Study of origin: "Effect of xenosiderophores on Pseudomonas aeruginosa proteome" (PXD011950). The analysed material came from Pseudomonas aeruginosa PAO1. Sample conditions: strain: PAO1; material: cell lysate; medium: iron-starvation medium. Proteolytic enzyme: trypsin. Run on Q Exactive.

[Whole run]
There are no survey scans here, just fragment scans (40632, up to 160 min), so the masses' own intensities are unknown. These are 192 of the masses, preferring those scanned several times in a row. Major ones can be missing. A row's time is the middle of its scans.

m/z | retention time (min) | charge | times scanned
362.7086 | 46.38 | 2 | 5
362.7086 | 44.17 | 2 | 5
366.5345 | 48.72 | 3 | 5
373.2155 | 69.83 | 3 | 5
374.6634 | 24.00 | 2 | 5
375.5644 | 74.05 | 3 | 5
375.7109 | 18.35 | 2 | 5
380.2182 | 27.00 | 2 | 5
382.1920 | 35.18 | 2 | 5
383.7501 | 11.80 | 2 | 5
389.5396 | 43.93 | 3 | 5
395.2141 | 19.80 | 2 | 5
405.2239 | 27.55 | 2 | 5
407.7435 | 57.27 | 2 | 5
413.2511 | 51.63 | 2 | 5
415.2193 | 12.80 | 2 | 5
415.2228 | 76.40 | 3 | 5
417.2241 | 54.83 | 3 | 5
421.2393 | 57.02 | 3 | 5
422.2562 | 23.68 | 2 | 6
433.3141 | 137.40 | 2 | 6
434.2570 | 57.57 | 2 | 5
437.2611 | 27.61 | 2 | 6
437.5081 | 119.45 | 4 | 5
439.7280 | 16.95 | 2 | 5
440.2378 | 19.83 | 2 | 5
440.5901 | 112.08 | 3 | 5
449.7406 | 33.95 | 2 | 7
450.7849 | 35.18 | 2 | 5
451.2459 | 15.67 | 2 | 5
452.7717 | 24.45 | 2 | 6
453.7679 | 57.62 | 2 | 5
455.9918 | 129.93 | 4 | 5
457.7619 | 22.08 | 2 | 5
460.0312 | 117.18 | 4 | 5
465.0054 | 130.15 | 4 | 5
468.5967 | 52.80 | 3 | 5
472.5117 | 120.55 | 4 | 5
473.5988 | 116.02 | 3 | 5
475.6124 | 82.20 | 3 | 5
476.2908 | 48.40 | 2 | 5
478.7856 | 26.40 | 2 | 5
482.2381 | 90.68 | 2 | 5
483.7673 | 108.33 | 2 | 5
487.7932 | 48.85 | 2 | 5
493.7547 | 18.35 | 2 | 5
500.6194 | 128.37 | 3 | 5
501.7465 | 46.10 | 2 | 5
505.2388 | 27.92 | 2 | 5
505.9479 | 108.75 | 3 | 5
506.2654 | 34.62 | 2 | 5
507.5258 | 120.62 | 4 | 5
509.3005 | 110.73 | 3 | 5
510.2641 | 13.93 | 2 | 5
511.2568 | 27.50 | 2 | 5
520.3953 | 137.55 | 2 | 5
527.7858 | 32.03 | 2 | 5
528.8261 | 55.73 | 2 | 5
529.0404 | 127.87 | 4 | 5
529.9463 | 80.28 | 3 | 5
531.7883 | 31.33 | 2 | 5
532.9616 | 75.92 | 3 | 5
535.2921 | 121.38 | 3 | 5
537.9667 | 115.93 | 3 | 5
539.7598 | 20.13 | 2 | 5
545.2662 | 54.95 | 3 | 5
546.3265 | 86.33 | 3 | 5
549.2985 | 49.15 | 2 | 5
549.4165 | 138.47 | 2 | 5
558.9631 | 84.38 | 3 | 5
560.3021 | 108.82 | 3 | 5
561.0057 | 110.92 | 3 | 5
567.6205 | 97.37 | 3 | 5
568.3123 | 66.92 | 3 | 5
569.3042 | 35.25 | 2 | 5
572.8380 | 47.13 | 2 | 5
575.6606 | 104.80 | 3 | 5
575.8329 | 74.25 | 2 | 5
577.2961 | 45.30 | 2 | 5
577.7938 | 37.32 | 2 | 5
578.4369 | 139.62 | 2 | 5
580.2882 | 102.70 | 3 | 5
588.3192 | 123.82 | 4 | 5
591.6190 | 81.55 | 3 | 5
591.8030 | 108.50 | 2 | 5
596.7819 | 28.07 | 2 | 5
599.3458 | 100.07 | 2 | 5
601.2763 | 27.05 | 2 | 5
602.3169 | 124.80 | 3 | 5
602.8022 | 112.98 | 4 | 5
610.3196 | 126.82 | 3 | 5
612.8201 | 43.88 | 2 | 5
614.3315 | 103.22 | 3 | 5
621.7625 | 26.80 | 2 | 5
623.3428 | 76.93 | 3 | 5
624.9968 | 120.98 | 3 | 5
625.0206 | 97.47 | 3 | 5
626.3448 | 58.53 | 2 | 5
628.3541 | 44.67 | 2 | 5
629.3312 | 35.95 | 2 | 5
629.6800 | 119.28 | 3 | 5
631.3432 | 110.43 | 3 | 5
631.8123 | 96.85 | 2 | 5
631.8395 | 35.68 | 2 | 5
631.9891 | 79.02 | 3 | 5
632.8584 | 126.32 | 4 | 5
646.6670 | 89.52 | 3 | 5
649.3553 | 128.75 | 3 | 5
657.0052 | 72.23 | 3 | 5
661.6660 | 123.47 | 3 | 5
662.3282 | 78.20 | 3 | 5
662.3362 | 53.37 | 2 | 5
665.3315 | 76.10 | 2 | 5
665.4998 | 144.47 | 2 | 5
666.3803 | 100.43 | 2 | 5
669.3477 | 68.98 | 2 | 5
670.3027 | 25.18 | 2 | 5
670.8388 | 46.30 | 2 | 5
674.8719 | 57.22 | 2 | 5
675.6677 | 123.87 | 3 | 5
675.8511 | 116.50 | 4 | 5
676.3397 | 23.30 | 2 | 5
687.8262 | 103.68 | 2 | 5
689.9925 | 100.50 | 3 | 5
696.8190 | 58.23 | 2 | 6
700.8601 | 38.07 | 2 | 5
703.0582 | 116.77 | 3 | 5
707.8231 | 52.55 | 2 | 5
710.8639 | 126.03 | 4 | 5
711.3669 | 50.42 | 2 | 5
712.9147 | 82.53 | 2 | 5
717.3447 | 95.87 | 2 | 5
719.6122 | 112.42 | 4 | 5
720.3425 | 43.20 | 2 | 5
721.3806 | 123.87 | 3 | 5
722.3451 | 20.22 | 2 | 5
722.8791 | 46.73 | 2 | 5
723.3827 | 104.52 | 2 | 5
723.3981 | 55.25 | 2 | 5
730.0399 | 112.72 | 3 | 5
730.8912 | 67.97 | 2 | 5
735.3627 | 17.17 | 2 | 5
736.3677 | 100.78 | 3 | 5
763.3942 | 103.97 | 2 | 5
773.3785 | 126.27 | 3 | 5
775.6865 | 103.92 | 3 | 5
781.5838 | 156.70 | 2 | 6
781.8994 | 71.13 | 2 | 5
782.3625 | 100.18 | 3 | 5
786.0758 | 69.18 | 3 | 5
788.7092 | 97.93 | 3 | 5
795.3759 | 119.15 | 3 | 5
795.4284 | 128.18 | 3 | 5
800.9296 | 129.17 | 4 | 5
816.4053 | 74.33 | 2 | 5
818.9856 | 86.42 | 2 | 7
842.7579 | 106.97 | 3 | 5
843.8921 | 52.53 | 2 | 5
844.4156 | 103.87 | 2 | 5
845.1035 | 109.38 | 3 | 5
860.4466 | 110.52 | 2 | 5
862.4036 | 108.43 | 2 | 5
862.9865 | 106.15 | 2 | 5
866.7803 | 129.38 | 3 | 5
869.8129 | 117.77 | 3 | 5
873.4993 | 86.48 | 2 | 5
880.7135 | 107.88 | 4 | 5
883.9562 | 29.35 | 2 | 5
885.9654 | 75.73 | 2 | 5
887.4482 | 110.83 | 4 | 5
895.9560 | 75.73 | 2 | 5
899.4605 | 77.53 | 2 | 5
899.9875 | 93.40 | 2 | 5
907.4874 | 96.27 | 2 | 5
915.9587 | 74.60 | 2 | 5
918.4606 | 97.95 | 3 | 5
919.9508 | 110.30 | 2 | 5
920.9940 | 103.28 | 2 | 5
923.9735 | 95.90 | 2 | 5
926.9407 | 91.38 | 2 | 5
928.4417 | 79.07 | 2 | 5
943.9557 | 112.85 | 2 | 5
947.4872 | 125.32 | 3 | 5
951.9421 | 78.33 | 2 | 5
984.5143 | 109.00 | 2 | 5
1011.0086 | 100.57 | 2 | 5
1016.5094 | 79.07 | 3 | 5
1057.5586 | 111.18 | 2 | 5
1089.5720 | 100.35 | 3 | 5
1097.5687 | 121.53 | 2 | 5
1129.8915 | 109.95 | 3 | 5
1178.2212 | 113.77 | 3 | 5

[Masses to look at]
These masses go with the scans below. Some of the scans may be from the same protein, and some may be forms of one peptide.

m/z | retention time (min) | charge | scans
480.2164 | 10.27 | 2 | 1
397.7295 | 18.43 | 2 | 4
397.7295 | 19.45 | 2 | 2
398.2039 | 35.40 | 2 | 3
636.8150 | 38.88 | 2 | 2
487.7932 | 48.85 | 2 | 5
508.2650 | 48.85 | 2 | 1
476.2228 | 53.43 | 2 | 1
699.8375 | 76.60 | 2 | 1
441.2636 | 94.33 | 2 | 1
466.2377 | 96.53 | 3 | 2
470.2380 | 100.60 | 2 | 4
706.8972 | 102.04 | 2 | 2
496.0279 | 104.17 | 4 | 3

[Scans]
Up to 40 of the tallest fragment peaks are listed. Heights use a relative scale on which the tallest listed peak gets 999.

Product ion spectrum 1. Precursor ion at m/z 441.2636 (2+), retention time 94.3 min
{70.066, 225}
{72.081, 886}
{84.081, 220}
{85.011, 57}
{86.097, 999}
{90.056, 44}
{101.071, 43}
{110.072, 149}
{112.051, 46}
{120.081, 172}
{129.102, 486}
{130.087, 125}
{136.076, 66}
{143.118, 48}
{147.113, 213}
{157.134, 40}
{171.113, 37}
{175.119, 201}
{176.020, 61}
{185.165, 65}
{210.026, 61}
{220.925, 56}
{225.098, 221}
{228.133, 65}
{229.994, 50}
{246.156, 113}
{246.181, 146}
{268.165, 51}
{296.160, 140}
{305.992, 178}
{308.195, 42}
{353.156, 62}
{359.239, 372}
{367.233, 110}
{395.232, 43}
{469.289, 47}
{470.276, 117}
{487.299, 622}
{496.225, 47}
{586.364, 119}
What each peak is: 175.12: y1 +R, 246.16: y2 +A, 359.24: y3 +L, 487.30: y4 +Q, 586.36: y5 +V, 296.16: b3 +[Gln->pyro-Glu]-QAL, 395.23: b4 +V, 469.29: y4-18, 470.28: y4-17, 268.17: a3, 367.23: a4, 228.13: int. VQ, 72.08: imm(V), 86.10: imm(L/I), 101.07: imm(Q)
Top candidate: [Gln->pyro-Glu]-QALVQLAR [likely]

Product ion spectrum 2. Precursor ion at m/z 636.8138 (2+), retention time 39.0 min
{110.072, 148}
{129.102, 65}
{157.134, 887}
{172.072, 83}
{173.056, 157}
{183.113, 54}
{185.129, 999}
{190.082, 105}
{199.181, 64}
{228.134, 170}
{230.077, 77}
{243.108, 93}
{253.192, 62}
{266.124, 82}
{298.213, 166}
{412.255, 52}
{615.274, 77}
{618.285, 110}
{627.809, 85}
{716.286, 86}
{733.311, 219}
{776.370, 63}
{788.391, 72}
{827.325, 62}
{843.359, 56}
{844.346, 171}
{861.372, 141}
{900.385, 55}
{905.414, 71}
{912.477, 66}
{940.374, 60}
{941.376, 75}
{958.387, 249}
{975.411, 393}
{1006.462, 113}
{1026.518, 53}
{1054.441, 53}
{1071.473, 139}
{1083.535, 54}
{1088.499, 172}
What each peak is: 190.08: y2 +NG, 618.29: y6, 733.31: y7 +D, 861.37: y8 +Q, 975.41: y9 +N, 1088.50: y10 +L, 185.13: b2 +AL, 298.21: b3 +L, 412.26: b4 +N, 912.48: b8, 1026.52: b9 +N, 1083.54: b10 +G, 172.07: y2-18, 173.06: y2-17, 230.08: y3-17, 716.29: y7-17, 843.36: y8-18, 844.35: y8-17, 958.39: y9-17, 1071.47: y10-17, 157.13: a2, 627.81: p-18^2, 228.13: int. LN, 243.11: int. NQ
Top candidate: ALLNQDKENGNG [confident]
Probably mixed in: AGHTEAAC[Carbamidomethyl]DLAR (2+), giving 266.12: b3, 776.37: y7, 905.41: y8, 1006.46: y9

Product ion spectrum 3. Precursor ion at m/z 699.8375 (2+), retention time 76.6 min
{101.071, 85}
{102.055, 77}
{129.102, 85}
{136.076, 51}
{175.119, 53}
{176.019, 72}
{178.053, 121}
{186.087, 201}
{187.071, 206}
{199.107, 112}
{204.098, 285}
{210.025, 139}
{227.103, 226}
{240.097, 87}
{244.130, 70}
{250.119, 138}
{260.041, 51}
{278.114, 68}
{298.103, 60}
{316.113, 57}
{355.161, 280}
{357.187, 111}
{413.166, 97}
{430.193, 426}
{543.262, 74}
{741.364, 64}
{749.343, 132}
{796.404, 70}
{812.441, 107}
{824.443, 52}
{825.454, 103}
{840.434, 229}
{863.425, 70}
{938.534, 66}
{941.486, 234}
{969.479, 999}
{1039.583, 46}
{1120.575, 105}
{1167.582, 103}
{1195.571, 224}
What each peak is: 204.10: y2 +QG, 430.19: y4 +PE, 357.19: b3 +AER, 543.26: b4 +W, 741.36: b6 +PT, 840.43: b7 +V, 969.48: b8 +E, 1195.57: b10 +PE, 186.09: y2-18, 187.07: y2-17, 316.11: y3-17, 413.17: y4-17, 812.44: a7, 941.49: a8, 1167.58: a10, 199.11: int. PT, 227.10: int. EP, 355.16: int. PEQ, 101.07: imm(Q), 102.06: imm(E)
Top candidate: AERWPTVEPEQG [confident]

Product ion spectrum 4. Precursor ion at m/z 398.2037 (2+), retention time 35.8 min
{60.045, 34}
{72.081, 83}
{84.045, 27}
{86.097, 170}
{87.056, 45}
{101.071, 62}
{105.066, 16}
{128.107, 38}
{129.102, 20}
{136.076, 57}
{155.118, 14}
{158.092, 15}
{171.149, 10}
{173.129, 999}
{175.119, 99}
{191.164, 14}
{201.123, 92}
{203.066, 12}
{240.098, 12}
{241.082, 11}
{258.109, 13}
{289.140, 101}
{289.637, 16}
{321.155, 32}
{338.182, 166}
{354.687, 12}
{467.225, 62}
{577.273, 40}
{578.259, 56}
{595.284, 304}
What each peak is: 175.12: y1 +R, 338.18: y2 +Y, 467.23: y3 +E, 595.28: y5 +GA, 201.12: b2 +LS, 158.09: y1-17, 321.16: y2-17, 577.27: y5-18, 578.26: y5-17, 289.14: y5-18^2, 173.13: a2, 240.10: int. GAE-18, 258.11: int. GAE, 60.05: imm(S), 84.05: imm(E-18), 86.10: imm(L/I), 136.08: imm(Y)
Top candidate: LSGAEYR [probable]

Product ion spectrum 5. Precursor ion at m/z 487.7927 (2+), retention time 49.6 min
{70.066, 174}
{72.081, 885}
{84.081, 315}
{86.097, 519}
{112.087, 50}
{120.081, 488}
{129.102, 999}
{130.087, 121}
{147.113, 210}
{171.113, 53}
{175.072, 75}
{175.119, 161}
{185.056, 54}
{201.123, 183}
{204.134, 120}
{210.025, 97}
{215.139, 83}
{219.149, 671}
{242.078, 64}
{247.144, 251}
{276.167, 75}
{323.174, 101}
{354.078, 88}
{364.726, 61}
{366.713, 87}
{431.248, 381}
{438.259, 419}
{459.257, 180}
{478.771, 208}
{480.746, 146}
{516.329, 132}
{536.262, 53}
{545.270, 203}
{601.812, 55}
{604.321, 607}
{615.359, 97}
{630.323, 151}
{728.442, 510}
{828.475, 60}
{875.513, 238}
What each peak is: 147.11: y1 +K, 204.13: y2 +G, 459.26: y5 +PGT, 615.36: y6 +R, 728.44: y7 +L, 364.73: y7^2, 875.51: y8 +F, 438.26: y8^2, 247.14: b2 +VF, 516.33: b4 +LR, 828.48: b8, 129.10: y1-18, 130.09: y1-17, 219.15: a2, 70.07: imm(P), 72.08: imm(V), 84.08: imm(K-17), 86.10: imm(L/I), 112.09: imm(R-17), 120.08: imm(F)
Top candidate: VFLRPGTGK [confident]

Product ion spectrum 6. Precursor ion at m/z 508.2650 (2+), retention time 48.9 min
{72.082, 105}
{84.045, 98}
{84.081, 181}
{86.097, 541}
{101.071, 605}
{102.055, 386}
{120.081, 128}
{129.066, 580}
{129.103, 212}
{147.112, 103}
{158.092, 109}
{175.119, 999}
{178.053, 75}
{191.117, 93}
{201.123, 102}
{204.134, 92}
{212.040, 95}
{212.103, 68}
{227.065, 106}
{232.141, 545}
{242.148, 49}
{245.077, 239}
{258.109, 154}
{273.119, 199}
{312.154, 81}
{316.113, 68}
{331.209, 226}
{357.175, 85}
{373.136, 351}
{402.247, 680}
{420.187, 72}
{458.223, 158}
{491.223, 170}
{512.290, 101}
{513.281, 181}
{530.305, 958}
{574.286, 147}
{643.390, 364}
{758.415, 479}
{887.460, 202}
What each peak is: 175.12: y1 +R, 232.14: y2 +G, 331.21: y3 +V, 402.25: y4 +A, 530.31: y5 +Q, 643.39: y6 +I, 758.42: y7 +D, 887.46: y8 +E, 129.07: b2 +GA, 258.11: b3 +E, 373.14: b4 +D, 158.09: y1-17, 513.28: y5-17, 101.07: a2, 227.07: int. ED-18, 242.15: int. IQ, 245.08: int. ED, 316.11: int. AED, 357.18: int. DIQ, 72.08: imm(V), 84.05: imm(E-18), 86.10: imm(L/I), 102.06: imm(E)
Top candidate: GAEDIQAVGR [probable]

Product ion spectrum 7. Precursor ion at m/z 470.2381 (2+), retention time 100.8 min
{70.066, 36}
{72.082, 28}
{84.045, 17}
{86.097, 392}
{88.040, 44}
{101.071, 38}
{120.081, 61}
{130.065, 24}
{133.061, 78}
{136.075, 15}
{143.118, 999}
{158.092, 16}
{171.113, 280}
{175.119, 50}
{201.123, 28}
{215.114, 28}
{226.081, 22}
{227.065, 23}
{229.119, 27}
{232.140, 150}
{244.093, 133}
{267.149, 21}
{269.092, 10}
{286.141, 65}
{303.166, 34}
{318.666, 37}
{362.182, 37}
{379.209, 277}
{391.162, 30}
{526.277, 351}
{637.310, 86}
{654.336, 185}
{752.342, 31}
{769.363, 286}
What each peak is: 175.12: y1 +R, 232.14: y2 +G, 379.21: y3 +F, 526.28: y4 +F, 654.34: y5 +Q, 769.36: y6 +D, 171.11: b2 +GL, 286.14: b3 +D, 158.09: y1-17, 215.11: y2-17, 362.18: y3-17, 637.31: y5-17, 752.34: y6-17, 143.12: a2, 201.12: int. LD-28, 229.12: int. LD, 244.09: int. DQ, 391.16: int. DQF, 84.05: imm(Q-17), 86.10: imm(L/I), 88.04: imm(D), 101.07: imm(Q), 120.08: imm(F)
Top candidate: GLDQFFGR [confident]

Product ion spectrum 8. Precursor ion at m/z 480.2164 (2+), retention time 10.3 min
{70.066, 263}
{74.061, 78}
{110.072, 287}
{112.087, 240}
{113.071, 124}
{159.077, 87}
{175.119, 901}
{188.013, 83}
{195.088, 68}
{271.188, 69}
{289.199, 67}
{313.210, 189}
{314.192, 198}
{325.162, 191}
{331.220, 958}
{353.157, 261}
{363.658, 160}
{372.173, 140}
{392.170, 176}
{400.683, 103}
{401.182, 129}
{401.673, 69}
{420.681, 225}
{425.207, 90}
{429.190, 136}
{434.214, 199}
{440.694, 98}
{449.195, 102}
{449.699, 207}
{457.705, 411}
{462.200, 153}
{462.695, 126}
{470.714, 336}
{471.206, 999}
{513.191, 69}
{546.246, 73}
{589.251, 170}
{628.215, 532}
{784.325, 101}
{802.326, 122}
What each peak is: no ion series assigned
Top candidate: no confident match

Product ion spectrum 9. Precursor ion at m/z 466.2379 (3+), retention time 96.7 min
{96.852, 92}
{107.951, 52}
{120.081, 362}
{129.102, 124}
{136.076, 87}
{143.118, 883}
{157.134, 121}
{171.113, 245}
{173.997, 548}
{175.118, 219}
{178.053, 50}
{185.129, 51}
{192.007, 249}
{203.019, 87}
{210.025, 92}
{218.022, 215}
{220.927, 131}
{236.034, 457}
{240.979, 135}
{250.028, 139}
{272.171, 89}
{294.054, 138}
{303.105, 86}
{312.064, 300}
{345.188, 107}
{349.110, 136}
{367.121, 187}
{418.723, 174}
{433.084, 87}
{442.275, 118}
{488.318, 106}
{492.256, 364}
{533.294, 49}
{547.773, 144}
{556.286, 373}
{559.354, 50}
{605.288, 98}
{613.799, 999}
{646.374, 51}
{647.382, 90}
What each peak is: 175.12: y1 +R, 345.19: y6^2, 418.72: y7^2 +F, 492.26: y8^2 +F, 556.29: y9^2 +Q, 613.80: y10^2 +D, 171.11: b2 +GL, 547.77: y9-17^2, 605.29: y10-17^2, 143.12: a2, 120.08: imm(F)
Top candidate: GLDQFFGRETAR [confident]

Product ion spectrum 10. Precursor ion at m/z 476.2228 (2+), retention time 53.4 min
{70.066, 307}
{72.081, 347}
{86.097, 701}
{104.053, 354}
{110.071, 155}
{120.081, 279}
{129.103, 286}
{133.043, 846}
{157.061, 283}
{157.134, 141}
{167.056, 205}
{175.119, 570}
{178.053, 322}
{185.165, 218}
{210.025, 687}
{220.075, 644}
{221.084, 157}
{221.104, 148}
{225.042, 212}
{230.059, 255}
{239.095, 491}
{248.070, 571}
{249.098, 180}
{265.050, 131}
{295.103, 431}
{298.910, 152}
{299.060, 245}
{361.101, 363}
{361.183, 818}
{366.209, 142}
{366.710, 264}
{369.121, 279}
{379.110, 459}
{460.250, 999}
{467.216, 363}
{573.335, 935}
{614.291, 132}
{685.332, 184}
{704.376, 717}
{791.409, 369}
What each peak is: 175.12: y1 +R, 361.18: y3 +GE, 460.25: y4 +V, 573.34: y5 +L, 704.38: y6 +M, 791.41: y7 +S, 248.07: b2 +C[Carbamidomethyl]S, 379.11: b3 +M, 230.06: b2-18, 361.10: b3-18, 133.04: a1, 220.08: a2, 467.22: p-18^2, 72.08: imm(V), 86.10: imm(L/I), 104.05: imm(M)
Top candidate: C[Carbamidomethyl]SMLVGER [confident]

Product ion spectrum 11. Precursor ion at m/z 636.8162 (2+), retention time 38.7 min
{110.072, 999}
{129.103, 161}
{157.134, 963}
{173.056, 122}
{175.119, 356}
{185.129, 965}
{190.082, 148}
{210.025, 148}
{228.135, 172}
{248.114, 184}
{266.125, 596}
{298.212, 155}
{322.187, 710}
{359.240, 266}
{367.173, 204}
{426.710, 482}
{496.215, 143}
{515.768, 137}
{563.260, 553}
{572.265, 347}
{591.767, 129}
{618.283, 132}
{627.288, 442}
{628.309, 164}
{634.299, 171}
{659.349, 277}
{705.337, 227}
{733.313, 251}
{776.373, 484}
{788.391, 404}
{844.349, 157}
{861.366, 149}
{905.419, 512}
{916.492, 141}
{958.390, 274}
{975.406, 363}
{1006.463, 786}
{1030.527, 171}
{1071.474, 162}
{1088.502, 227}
Same precursor as scan 2 and at about the same time. Shared peaks include scan 2's b2, b3, y2, y6, y7, y8, y9 and y10.
What each peak is: 190.08: y2 +NG, 618.28: y6, 733.31: y7 +D, 861.37: y8 +Q, 975.41: y9 +N, 1088.50: y10 +L, 185.13: b2 +AL, 298.21: b3 +L, 173.06: y2-17, 844.35: y8-17, 958.39: y9-17, 1071.47: y10-17, 157.13: a2, 628.31: p-17^2
Top candidate: ALLNQDKENGNG [probable]
Probably mixed in: AGHTEAAC[Carbamidomethyl]DLAR (2+), giving 175.12: y1, 266.13: b3, 359.24: y3, 367.17: b4, 496.22: b5, 634.30: y5, 705.34: y6, 776.37: y7, 905.42: y8, 1006.46: y9

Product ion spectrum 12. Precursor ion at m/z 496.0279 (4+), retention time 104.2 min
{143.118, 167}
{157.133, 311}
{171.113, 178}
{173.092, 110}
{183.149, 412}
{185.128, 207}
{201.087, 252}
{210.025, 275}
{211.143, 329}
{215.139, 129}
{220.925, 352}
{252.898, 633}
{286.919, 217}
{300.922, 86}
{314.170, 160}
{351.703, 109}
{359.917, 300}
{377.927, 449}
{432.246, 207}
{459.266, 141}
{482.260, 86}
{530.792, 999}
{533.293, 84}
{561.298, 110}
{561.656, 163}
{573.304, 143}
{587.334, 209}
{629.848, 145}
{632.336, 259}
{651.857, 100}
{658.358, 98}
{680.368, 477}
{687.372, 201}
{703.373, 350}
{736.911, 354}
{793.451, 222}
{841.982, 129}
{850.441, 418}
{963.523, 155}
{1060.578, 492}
What each peak is: no ion series assigned
Top candidate: no reliable match

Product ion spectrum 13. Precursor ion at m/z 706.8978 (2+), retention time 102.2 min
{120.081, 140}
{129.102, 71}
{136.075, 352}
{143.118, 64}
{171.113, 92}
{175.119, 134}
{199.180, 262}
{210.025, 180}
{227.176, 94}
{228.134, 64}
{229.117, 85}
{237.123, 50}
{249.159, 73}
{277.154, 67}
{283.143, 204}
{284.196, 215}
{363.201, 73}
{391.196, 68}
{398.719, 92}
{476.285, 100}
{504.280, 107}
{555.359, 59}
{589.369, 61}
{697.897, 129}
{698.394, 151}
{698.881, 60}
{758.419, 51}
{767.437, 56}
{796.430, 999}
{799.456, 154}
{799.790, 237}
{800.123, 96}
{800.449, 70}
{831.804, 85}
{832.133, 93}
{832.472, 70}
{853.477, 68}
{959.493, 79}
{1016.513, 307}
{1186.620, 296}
What each peak is: 175.12: y1 +R, 796.43: y8, 398.72: y8^2, 959.49: y9 +Y, 1016.51: y10 +G, 1186.62: y12 +GL, 227.18: b2 +LI, 284.20: b3 +G, 199.18: a2, 697.90: p-18^2, 143.12: int. IG-28, 171.11: int. IG, 228.13: int. GLG, 391.20: int. GLGY, 136.08: imm(Y), 698.39: p-18^2 M+1
Top candidate: LIGLGYPGGPEIAR [probable]

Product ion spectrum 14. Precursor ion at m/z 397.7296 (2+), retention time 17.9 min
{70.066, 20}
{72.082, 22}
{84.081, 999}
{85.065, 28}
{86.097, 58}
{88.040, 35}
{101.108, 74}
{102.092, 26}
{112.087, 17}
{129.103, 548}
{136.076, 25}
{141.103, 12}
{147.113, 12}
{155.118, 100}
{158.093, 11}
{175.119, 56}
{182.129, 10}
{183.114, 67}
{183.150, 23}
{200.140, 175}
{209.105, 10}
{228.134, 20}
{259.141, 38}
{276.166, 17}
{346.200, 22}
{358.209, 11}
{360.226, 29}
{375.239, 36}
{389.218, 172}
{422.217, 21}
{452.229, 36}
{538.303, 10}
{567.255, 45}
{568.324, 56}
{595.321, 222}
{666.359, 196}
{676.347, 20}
What each peak is: 175.12: y1 +R, 276.17: y2 +T, 375.24: y3 +V, 538.30: y4 +Y, 595.32: y5 +G, 666.36: y6 +A, 200.14: b2 +KA, 158.09: y1-17, 259.14: y2-17, 358.21: y3-17, 182.13: b2-18, 183.11: b2-17, 101.11: a1, 389.22: p-17^2, 72.08: imm(V), 84.08: imm(K-17), 112.09: imm(R-17), 136.08: imm(Y)
Top candidate: KAGYVTR [confident]

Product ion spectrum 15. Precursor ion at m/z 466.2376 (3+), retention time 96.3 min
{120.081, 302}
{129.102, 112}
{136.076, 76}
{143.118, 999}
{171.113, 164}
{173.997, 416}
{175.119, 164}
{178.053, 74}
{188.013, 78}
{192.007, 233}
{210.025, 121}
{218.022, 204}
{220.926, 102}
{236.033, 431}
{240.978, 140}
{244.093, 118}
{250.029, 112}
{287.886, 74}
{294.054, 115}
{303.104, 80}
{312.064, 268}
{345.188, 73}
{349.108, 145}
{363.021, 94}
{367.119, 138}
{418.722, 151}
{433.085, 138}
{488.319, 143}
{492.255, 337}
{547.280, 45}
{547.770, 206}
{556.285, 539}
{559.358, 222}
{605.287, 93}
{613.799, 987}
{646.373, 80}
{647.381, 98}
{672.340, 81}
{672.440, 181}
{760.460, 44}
Same precursor as scan 9 and at about the same time. Shared peaks include scan 9's b2, y1, y6^2, y7^2, y8^2, y9^2 and y10^2.
What each peak is: 175.12: y1 +R, 345.19: y6^2, 418.72: y7^2 +F, 492.26: y8^2 +F, 556.29: y9^2 +Q, 613.80: y10^2 +D, 171.11: b2 +GL, 672.34: y6-17, 547.28: y9-18^2, 547.77: y9-17^2, 605.29: y10-17^2, 143.12: a2, 244.09: int. DQ, 120.08: imm(F)
Top candidate: GLDQFFGRETAR [confident]

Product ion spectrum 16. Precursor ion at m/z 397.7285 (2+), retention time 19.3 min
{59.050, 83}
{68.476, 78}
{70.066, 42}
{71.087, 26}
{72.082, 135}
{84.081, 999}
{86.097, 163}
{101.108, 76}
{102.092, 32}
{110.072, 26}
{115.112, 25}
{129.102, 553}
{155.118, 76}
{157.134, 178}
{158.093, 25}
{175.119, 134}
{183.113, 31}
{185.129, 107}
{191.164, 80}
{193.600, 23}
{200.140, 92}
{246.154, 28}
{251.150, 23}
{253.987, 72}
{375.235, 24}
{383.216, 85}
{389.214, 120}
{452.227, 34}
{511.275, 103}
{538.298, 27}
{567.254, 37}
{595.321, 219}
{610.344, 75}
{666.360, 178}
Same precursor as scan 14. The peaks in common include that scan's b2, y1, y3, y4, y5 and y6.
What each peak is: 175.12: y1 +R, 375.24: y3 +VT, 538.30: y4 +Y, 595.32: y5 +G, 666.36: y6 +A, 200.14: b2 +KA, 158.09: y1-17, 183.11: b2-17, 101.11: a1, 389.21: p-17^2, 72.08: imm(V), 84.08: imm(K-17)
Top candidate: KAGYVTR [confident]

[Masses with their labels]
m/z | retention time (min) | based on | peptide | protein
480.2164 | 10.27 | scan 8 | no label | -
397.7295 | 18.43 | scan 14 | KAGYVTR | rpsI
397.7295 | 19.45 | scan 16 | KAGYVTR | rpsI
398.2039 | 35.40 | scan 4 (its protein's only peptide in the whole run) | LSGAEYR | bfmR (rests on one peptide)
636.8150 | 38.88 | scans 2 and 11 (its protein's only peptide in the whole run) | ALLNQDKENGNG | Uncharacterized protein (A0A9P1VY87) (rests on one peptide)
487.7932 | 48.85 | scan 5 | VFLRPGTGK | rpsI
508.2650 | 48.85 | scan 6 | GAEDIQAVGR | Uncharacterized protein (Q9HW16)
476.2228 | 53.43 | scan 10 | C[Carbamidomethyl]SMLVGER | Uncharacterized protein (Q9HW16)
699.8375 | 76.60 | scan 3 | AERWPTVEPEQG | Uncharacterized protein (Q9HW16)
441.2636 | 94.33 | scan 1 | [Gln->pyro-Glu]-QALVQLAR (uncertain) | Uncharacterized protein (Q9HW16), if the peptide is right
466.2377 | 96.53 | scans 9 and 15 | GLDQFFGRETAR | rpsI
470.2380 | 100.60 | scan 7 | GLDQFFGR | rpsI
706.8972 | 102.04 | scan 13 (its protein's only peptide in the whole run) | LIGLGYPGGPEIAR | tsaD (rests on one peptide)
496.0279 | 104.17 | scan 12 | no label | -

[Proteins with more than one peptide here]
- Scans 3, 6 and 10: 3 peptides of Uncharacterized protein (PA4388, Q9HW16). These scans cover residues 67-84 and 233-244 of its 244 residues. Scan 1 may belong here too.
- Scans 5, 7, 9, 14, 15 and 16: 4 peptides of Small ribosomal subunit protein uS9 (rpsI, Q9HVY3). These scans cover residues 19-27, 34-45 and 100-106 of its 130 residues.